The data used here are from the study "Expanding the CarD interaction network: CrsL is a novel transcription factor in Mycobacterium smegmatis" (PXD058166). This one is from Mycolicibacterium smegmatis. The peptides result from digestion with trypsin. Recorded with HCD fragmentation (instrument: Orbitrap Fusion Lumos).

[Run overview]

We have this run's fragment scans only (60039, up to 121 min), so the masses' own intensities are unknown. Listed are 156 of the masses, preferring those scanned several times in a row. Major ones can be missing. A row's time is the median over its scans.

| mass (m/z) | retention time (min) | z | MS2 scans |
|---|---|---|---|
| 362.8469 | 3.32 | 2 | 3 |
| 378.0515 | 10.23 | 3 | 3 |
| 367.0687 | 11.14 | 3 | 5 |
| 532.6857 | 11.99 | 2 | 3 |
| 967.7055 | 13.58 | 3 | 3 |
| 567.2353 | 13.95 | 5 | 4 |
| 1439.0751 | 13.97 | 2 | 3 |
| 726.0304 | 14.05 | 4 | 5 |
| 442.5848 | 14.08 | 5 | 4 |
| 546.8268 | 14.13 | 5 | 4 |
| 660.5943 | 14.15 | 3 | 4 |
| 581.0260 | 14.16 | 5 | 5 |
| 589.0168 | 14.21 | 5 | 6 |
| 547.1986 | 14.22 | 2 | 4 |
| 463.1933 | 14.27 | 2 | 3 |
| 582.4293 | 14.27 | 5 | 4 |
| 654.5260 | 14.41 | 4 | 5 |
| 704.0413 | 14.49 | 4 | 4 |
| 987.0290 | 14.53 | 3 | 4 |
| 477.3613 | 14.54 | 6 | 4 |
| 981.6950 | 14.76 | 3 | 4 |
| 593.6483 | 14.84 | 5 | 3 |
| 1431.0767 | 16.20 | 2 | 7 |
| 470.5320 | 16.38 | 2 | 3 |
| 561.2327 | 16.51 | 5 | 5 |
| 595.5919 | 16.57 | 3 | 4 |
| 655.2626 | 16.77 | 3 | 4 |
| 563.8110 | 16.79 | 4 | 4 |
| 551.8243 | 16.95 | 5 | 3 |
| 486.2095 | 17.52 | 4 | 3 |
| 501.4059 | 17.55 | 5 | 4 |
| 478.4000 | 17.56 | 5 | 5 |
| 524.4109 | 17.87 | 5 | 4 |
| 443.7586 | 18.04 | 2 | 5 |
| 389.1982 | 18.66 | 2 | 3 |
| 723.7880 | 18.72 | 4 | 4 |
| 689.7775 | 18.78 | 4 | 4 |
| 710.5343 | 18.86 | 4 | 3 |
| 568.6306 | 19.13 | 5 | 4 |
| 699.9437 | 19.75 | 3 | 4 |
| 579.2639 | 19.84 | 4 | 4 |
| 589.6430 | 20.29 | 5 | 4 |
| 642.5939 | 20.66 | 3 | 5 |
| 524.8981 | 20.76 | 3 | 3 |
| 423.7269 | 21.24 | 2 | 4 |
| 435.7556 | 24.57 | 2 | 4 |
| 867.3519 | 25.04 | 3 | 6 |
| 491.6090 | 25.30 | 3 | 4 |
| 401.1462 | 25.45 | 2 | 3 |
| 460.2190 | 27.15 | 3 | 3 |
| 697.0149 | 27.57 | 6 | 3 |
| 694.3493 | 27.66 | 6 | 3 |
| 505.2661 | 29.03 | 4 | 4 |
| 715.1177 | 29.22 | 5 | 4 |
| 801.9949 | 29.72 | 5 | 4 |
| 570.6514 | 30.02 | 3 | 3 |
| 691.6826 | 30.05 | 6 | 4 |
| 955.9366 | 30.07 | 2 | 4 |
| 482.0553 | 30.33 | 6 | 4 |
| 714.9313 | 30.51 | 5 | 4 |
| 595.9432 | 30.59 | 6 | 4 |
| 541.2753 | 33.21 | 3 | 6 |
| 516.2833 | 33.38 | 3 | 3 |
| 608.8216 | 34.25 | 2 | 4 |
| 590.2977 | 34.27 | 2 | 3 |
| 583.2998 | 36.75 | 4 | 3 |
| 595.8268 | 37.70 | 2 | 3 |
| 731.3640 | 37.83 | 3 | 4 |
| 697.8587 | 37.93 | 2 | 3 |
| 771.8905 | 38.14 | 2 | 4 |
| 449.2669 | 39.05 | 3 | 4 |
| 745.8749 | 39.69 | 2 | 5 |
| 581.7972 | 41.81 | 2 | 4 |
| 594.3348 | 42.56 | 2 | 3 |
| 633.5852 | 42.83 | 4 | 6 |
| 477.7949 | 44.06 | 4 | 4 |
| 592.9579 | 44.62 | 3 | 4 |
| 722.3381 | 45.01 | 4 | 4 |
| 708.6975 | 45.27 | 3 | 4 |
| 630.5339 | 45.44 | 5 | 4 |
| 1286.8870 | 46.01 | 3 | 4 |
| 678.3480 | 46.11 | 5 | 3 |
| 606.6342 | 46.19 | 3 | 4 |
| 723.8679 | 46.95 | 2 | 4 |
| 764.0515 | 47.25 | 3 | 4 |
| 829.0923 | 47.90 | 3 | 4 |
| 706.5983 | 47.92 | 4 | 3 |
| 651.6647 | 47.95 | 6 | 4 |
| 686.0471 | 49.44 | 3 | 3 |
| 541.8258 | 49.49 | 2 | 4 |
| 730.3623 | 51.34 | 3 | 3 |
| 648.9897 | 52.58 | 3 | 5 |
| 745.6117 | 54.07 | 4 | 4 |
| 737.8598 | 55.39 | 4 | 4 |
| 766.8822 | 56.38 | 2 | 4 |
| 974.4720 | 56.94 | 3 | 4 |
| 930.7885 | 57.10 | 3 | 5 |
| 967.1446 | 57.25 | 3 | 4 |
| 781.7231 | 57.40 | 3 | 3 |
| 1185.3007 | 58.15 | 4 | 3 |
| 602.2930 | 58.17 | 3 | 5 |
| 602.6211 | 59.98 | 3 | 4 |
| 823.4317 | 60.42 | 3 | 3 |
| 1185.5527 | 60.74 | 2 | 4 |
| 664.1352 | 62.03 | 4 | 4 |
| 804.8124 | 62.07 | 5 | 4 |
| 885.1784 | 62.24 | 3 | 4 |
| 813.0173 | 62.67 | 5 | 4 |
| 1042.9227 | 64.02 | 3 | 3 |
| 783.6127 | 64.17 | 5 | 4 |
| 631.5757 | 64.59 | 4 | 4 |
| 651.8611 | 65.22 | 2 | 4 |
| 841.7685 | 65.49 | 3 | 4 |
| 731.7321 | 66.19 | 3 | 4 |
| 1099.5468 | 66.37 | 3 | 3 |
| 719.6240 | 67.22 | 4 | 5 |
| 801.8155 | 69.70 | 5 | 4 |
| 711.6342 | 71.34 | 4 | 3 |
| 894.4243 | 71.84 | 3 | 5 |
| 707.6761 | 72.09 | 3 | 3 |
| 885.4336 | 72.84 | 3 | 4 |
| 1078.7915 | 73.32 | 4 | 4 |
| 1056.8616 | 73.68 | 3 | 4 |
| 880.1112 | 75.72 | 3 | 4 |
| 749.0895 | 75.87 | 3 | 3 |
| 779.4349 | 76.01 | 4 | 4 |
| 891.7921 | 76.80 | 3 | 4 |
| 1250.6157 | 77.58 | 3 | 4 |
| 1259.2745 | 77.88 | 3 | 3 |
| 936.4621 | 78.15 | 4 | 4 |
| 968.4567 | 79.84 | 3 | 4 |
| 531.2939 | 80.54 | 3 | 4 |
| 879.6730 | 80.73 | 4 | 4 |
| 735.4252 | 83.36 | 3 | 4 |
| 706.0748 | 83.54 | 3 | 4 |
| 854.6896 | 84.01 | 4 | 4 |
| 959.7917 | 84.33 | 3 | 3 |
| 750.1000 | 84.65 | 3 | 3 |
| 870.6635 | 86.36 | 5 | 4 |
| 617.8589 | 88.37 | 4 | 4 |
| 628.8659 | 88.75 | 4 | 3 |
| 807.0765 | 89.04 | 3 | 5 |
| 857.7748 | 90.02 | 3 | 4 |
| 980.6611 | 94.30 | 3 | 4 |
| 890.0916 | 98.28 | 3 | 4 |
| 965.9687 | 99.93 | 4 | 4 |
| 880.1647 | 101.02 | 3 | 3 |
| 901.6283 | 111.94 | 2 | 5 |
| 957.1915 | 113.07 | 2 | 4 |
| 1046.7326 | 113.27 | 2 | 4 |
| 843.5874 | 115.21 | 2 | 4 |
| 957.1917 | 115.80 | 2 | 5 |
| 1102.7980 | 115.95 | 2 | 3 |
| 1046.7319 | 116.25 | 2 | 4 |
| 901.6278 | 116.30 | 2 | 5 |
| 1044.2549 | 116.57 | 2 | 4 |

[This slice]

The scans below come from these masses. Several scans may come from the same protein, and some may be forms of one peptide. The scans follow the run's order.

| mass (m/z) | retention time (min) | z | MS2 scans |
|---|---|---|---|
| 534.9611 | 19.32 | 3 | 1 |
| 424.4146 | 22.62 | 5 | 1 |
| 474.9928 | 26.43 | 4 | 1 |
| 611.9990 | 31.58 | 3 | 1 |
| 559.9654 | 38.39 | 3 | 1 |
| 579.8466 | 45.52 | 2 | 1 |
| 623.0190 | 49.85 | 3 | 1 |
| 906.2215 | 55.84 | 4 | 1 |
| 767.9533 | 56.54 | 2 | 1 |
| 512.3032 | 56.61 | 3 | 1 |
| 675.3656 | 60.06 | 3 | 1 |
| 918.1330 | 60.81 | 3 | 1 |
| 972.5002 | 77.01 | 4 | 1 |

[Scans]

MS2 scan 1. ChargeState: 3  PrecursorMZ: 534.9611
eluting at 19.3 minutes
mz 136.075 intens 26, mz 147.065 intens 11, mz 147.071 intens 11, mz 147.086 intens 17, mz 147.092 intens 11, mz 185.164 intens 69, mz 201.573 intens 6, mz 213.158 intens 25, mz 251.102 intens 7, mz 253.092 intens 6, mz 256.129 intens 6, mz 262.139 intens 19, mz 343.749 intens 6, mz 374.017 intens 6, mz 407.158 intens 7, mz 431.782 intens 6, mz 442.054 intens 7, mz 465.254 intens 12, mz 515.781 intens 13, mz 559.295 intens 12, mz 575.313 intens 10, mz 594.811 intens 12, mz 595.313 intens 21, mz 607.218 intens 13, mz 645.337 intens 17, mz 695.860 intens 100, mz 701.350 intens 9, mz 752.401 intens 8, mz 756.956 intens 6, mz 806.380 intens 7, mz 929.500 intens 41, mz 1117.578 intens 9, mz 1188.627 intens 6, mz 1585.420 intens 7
Peptide call: VITTASTPEKAELSR
Confidence: 99%
Also possible: none
Fragment assignments: 185.164 [a2], 213.158 [b2], 465.254 [y8^2+], 515.781 [y9^2+], 559.295 [y10^2+], 575.313 [y5], 594.811 [y11^2+], 645.337 [y12^2+], 695.860 [y13^2+], 752.401 [y14^2+], 929.500 [y8], 1117.578 [y10], 1188.627 [y11]

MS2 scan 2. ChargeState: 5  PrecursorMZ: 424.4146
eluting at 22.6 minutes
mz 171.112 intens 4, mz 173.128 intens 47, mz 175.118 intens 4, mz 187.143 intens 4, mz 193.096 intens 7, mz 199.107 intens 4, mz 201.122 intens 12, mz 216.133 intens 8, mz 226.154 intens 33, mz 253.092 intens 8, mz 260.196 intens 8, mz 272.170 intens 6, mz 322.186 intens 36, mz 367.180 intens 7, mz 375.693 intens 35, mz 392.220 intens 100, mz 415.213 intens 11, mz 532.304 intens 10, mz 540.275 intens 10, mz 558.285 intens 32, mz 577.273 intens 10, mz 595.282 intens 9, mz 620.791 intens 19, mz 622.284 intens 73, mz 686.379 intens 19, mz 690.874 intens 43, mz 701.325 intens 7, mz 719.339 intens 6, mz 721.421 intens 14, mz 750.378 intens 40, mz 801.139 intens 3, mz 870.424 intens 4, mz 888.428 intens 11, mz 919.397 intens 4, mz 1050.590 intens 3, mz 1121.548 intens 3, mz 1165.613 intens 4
Peptide call: GAEHVTIAVSGAHGGHTVDFR
Confidence: 90%
Also possible: none
Fragment assignments: 175.118 [y1], 322.186 [y2], 577.273 [y11^2+], 595.282 [b6], 620.791 [y12^2+], 870.424 [y8-H2O], 888.428 [y8]

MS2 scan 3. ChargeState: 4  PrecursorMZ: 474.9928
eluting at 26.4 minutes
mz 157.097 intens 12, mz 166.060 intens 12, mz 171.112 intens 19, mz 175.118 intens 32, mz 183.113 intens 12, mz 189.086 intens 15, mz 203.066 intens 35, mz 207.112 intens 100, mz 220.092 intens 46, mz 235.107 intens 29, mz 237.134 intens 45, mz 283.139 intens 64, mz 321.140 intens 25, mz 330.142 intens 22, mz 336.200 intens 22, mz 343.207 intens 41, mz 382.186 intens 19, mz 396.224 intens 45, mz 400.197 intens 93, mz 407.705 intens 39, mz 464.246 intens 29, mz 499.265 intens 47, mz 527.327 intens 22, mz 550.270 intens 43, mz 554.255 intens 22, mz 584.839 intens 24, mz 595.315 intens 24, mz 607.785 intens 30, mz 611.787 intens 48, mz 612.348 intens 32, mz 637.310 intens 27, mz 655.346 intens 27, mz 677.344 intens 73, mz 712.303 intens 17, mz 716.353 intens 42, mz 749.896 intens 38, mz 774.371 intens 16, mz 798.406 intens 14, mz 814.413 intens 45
Peptide call: YVHVLADGDIHSSGDLAK
Confidence: 90%
Also possible: none
Fragment assignments: 336.200 [int. VHV], 382.186 [b3-H2O], 400.197 [b3], 407.705 [y8^2+], 464.246 [y9^2+], 499.265 [b4], 550.270 [y11^2+], 607.785 [y12^2+], 612.348 [b5], 677.344 [y7], 798.406 [b7]

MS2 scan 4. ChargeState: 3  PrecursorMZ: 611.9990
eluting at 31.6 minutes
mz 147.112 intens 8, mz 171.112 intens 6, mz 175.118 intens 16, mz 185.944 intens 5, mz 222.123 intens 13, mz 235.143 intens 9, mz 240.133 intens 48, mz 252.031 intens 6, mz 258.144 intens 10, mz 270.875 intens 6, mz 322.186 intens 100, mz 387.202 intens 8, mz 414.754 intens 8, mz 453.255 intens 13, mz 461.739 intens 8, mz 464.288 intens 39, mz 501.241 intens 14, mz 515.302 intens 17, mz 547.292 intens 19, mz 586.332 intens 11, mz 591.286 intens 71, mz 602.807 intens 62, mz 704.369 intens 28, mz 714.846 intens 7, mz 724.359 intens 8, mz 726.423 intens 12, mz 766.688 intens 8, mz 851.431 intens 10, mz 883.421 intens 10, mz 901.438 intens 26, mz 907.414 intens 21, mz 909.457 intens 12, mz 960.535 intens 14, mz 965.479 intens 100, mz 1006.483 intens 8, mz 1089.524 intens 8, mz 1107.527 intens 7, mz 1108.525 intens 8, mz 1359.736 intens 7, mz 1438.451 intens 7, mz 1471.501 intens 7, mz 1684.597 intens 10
Peptide call: RTYELEDVTIVPSRR
Confidence: 90%
Also possible: none
Fragment assignments: 175.118 [y1], 414.754 [y7^2+], 464.288 [y8^2+], 515.302 [y4], 907.414 [b7], 1006.483 [b8], 1089.524 [b9-H2O], 1107.527 [b9], 1108.525 [b9 M+1]
Probably co-isolated: EKGGFLGPDFR, charge 2, m/z 611.81; its peaks: 258.144 [b2], 322.186 [y2], 591.286 [y5], 704.369 [y6], 901.438 [b9], 965.479 [y9]

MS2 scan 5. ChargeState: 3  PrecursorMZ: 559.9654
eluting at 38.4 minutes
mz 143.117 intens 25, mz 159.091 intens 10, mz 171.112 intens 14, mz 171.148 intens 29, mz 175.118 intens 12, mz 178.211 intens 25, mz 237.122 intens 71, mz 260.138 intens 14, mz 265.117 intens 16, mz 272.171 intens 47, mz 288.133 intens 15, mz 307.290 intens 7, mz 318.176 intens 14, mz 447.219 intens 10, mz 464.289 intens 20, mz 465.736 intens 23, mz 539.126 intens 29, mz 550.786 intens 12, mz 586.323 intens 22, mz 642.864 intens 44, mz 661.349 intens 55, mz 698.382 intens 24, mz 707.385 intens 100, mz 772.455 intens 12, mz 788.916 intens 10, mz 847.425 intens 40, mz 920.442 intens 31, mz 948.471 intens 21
Peptide call: TYELEDVTIVPSRR
Confidence: 90%
Also possible: none
Fragment assignments: 175.118 [y1], 237.122 [a2], 265.117 [b2], 464.289 [y8^2+], 586.323 [y10^2+], 642.864 [y11^2+], 698.382 [y12-H2O^2+], 707.385 [y12^2+], 788.916 [y13^2+]
Probably co-isolated: GLTWTIEGNK, charge 2, m/z 559.80; its peaks: 171.112 [b2], 318.176 [y3], 447.219 [y4], 661.349 [y6], 847.425 [y7], 948.471 [y8]

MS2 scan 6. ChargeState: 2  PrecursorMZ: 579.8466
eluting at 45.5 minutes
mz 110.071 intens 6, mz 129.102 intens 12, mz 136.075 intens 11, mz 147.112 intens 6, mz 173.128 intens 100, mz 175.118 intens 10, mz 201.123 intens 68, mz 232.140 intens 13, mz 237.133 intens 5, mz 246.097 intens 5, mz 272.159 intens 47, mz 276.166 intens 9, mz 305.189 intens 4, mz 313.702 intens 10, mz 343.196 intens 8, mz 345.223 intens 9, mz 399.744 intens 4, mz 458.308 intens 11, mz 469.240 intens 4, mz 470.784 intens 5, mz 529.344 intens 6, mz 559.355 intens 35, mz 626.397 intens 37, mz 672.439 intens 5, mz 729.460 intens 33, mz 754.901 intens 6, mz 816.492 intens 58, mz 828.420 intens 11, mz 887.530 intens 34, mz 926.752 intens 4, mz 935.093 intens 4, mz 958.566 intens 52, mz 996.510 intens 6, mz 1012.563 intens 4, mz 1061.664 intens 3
Peptide call: SLAASGITLLGR
Confidence: 99%
Also possible: none
Fragment assignments: 173.128 [a2], 175.118 [y1], 201.123 [b2], 232.140 [y2], 272.159 [b3], 343.196 [b4], 345.223 [y3], 399.744 [y8-H2O^2+], 458.308 [y4], 469.240 [b6-H2O], 470.784 [y10-H2O^2+], 559.355 [y5], 672.439 [y6], 729.460 [y7], 816.492 [y8], 887.530 [y9], 958.566 [y10]

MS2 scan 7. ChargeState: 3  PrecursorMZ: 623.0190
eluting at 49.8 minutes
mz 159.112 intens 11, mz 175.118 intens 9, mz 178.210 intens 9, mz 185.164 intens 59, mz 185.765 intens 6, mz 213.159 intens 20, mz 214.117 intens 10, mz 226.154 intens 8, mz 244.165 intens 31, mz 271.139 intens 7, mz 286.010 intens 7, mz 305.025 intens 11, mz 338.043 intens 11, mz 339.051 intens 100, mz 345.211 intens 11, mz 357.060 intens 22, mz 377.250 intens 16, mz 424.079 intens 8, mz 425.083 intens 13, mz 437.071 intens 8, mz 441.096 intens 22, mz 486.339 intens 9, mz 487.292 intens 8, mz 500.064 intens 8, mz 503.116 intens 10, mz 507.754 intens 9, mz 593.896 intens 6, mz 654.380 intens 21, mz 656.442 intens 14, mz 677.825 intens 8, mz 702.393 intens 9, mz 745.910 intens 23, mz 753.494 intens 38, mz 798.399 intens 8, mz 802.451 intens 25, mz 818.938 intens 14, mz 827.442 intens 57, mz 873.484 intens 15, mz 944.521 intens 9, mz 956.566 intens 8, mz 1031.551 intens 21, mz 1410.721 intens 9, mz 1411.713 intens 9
Peptide call: VLYSSVNFKDALALTPK at M+1
Confidence: 90%
Also possible: none
Fragment assignments: 185.164 [a2], 213.159 [b2], 226.154 [y2-H2O], 244.165 [y2], 345.211 [y3], 702.393 [y13^2+], 745.910 [y14^2+], 827.442 [y15^2+], 956.566 [y9]

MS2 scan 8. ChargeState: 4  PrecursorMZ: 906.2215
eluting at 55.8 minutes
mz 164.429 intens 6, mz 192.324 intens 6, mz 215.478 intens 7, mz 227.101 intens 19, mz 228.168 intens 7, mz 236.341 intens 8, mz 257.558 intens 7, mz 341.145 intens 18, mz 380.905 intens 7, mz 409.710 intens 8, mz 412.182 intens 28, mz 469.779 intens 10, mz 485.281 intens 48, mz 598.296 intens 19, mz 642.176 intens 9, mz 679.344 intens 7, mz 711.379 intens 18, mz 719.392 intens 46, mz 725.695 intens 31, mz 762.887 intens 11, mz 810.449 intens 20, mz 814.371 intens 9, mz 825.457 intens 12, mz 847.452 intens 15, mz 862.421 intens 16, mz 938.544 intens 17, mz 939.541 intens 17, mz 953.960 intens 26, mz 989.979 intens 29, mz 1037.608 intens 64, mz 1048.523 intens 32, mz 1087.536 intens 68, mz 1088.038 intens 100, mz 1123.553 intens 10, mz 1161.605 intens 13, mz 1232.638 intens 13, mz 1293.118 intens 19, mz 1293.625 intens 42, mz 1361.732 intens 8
Peptide call: KVPSWQVLVPENAPVAGYYYQAINSGAPHPAAAR
Confidence: 90%
Also possible: none
Fragment assignments: 227.101 [int. PE], 228.168 [b2], 341.145 [int. PEN], 412.182 [int. PENA], 469.779 [b8^2+], 485.281 [y5], 598.296 [int. PSWQV], 711.379 [int. PSWQVL], 719.392 [y7], 825.457 [b7], 847.452 [y9], 862.421 [y25^3+], 938.544 [b8], 939.541 [b8 M+1], 953.960 [y18^2+], 1037.608 [b9], 1048.523 [y11], 1087.536 [y21^2+], 1088.038 [y21^2+ M+1], 1161.605 [y12], 1232.638 [y13], 1293.118 [y25^2+], 1293.625 [y25^2+ M+1]

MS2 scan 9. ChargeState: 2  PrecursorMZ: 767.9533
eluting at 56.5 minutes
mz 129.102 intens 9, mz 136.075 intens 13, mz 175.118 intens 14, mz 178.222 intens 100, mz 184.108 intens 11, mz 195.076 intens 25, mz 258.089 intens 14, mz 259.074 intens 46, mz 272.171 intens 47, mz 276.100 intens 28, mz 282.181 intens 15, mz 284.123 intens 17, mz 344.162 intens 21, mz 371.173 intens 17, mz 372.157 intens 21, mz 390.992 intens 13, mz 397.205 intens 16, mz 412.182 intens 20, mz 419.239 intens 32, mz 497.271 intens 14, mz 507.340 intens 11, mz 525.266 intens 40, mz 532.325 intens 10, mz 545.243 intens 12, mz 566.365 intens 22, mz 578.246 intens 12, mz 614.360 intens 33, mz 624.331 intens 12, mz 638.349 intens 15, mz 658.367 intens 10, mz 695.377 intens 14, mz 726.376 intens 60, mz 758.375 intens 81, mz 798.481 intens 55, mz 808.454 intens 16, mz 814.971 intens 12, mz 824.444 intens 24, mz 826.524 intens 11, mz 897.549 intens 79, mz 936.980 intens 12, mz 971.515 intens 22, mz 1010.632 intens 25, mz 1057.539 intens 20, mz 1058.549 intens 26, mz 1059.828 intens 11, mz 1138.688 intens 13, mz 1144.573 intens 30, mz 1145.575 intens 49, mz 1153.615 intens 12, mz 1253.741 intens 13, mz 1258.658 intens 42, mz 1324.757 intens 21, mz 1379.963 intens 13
Peptide call: LPADQIVALGALTPR
Confidence: 99%
Also possible: none
Fragment assignments: 175.118 [y1], 272.171 [y2], 282.181 [b3], 284.123 [int. PAD], 397.205 [b4], 412.182 [int. PADQ], 497.271 [a5], 525.266 [b5], 614.360 [y6], 624.331 [int. PADQIV], 638.349 [b6], 798.481 [y8], 808.454 [b8], 897.549 [y9], 1010.632 [y10], 1138.688 [y11], 1324.757 [y13]
Probably co-isolated: QM[Oxidation]ISSFQYLFPR, charge 2, m/z 766.88; its peaks: 276.100 [b2], 419.239 [y3], 532.325 [y4], 1057.539 [y8], 1144.573 [y9]

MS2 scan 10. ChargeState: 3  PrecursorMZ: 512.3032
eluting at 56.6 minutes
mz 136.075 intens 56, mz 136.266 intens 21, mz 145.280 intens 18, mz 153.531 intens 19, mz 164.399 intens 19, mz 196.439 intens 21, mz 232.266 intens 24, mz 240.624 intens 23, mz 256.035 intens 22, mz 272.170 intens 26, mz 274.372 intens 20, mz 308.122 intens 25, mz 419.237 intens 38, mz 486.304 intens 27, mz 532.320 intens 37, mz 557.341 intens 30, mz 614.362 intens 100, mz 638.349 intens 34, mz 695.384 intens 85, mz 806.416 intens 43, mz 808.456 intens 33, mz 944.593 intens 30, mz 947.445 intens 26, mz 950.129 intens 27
The same neutral mass as scan 9, at another charge and at about the same time. The peaks in common include scan 9's b6, b8, y2 and y6.
Peptide call: LPADQIVALGALTPR
Confidence: 90%
Also possible: none
Fragment assignments: 272.170 [y2], 486.304 [y4], 557.341 [y5], 614.362 [y6], 638.349 [b6], 808.456 [b8]

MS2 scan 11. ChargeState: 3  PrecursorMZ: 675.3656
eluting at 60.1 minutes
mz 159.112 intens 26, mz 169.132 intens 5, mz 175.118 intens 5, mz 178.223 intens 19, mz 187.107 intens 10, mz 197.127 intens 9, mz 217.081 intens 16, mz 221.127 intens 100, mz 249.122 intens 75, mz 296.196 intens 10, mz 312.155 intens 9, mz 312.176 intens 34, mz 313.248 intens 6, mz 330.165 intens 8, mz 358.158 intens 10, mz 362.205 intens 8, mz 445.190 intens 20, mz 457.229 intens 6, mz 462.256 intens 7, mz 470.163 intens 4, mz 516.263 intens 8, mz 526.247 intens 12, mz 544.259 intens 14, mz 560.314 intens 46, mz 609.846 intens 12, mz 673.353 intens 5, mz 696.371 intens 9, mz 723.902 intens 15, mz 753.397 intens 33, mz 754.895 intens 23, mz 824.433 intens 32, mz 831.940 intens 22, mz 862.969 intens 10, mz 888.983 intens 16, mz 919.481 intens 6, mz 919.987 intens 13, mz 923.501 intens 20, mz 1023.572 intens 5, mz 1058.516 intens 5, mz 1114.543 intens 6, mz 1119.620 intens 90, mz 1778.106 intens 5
Peptide call: TFISELDVPVVAGGVLDHR
Confidence: 99%
Also possible: none
Fragment assignments: 169.132 [int. VP-CO], 175.118 [y1], 197.127 [int. VP], 217.081 [int. SE], 221.127 [a2], 249.122 [b2], 296.196 [int. VPV], 312.155 [int. DVP], 312.176 [y2], 330.165 [int. ISE], 358.158 [int. ELD], 362.205 [b3], 445.190 [int. SELD], 457.229 [int. ELDV], 462.256 [y9^2+], 560.314 [y11^2+], 609.846 [y12^2+], 673.353 [b6-H2O], 696.371 [y6], 723.902 [y14^2+], 753.397 [y7], 824.433 [y8], 831.940 [y16^2+], 923.501 [y9], 1119.620 [y11]

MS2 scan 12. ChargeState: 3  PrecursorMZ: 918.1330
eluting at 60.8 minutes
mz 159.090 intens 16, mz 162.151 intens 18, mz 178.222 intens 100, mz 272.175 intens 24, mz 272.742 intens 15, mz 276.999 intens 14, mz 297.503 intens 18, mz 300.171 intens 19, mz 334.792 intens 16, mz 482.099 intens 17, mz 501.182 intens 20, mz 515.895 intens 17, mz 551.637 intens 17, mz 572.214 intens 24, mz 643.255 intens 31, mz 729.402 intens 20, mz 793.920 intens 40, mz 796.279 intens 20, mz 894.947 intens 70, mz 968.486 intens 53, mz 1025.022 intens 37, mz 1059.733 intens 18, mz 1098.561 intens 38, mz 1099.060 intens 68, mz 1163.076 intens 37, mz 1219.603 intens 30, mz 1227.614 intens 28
Peptide call: LWQEFLFSDEGQNLYAAGGVRPVR
Confidence: 90%
Also possible: none
Fragment assignments: 159.090 [Imm-W], 272.175 [a2], 300.171 [b2], 729.402 [y14^2+], 793.920 [y15^2+], 894.947 [y17^2+], 968.486 [y18^2+], 1025.022 [y19^2+], 1098.561 [y20^2+], 1099.060 [y20^2+ M+1], 1163.076 [y21^2+]

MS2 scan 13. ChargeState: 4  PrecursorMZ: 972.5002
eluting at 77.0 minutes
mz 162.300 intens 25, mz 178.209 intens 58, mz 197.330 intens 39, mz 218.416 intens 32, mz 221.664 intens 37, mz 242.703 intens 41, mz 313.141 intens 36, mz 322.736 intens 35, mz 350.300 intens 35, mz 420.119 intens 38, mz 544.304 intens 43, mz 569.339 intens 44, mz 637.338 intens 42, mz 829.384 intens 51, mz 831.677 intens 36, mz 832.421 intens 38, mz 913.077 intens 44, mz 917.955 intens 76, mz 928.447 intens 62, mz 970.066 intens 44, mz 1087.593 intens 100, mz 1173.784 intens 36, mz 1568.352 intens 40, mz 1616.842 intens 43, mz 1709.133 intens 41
Peptide call: AIAC[Carbamidomethyl]GADAVVLGTPLATSAEALGNGWFWPAAAAHPSLPR
Confidence: 60%
Also possible: none
Fragment assignments: 544.304 [y11^2+], 569.339 [y5], 637.338 [y12^2+], 829.384 [b9], 832.421 [y15^2+], 917.955 [y17^2+], 928.447 [b10], 1087.593 [y11]

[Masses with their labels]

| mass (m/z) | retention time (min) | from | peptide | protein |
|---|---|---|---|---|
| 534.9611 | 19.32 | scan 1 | VITTASTPEKAELSR | Quinone oxidoreductase (A0QWY3) |
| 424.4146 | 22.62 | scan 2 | GAEHVTIAVSGAHGGHTVDFR | Flavin-containing monooxygenase FMO (I7FGZ2) |
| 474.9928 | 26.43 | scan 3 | YVHVLADGDIHSSGDLAK | MSMEG_1603 |
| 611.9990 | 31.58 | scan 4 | RTYELEDVTIVPSRR | MSMEG_1603 |
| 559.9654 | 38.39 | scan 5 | TYELEDVTIVPSRR | MSMEG_1603 |
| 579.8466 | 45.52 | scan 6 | SLAASGITLLGR | Flavin-containing monooxygenase FMO (I7FGZ2) |
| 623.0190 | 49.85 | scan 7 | VLYSSVNFKDALALTPK at M+1 | Alcohol dehydrogenase (A0QU52) |
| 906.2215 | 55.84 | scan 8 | KVPSWQVLVPENAPVAGYYYQAINSGAPHPAAAR | ABC Polyamine/Opine/Phosphonate transporter, periplasmic ligand binding protein (A0R6E9) |
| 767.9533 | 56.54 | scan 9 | LPADQIVALGALTPR | Alcohol dehydrogenase (A0QU52) |
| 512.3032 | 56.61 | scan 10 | LPADQIVALGALTPR | Alcohol dehydrogenase (A0QU52) |
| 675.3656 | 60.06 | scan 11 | TFISELDVPVVAGGVLDHR | MSMEG_1603 |
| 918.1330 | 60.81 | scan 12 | LWQEFLFSDEGQNLYAAGGVRPVR | ABC Polyamine/Opine/Phosphonate transporter, periplasmic ligand binding protein (A0R6E9) |
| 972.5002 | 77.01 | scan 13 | AIAC[Carbamidomethyl]GADAVVLGTPLATSAEALGNGWFWPAAAAHPSLPR (uncertain) | MSMEG_1603, if the peptide is right |

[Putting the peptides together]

- Scans 2 and 6: 2 peptides of Flavin-containing monooxygenase FMO (MSMEI_1641, I7FGZ2). These scans cover residues 228-260 of its 421 residues.
- Scans 3, 4, 5 and 11: 4 peptides of Uncharacterized oxidoreductase MSMEG_1603/MSMEI_1564 (MSMEG_1603, A0QSU4). These scans cover residues 12-26, 184-202 and 260-277 of its 375 residues. Scan 13 may belong here too.
- Scans 7, 9 and 10: 2 peptides of Alcohol dehydrogenase (MSMEG_2079, A0QU52). These scans cover residues 37-53 and 107-121 of its 332 residues.
- Scans 8 and 12: 2 peptides of ABC Polyamine/Opine/Phosphonate transporter, periplasmic ligand binding protein (MSMEG_6524, A0R6E9). These scans cover residues 277-334 of its 383 residues.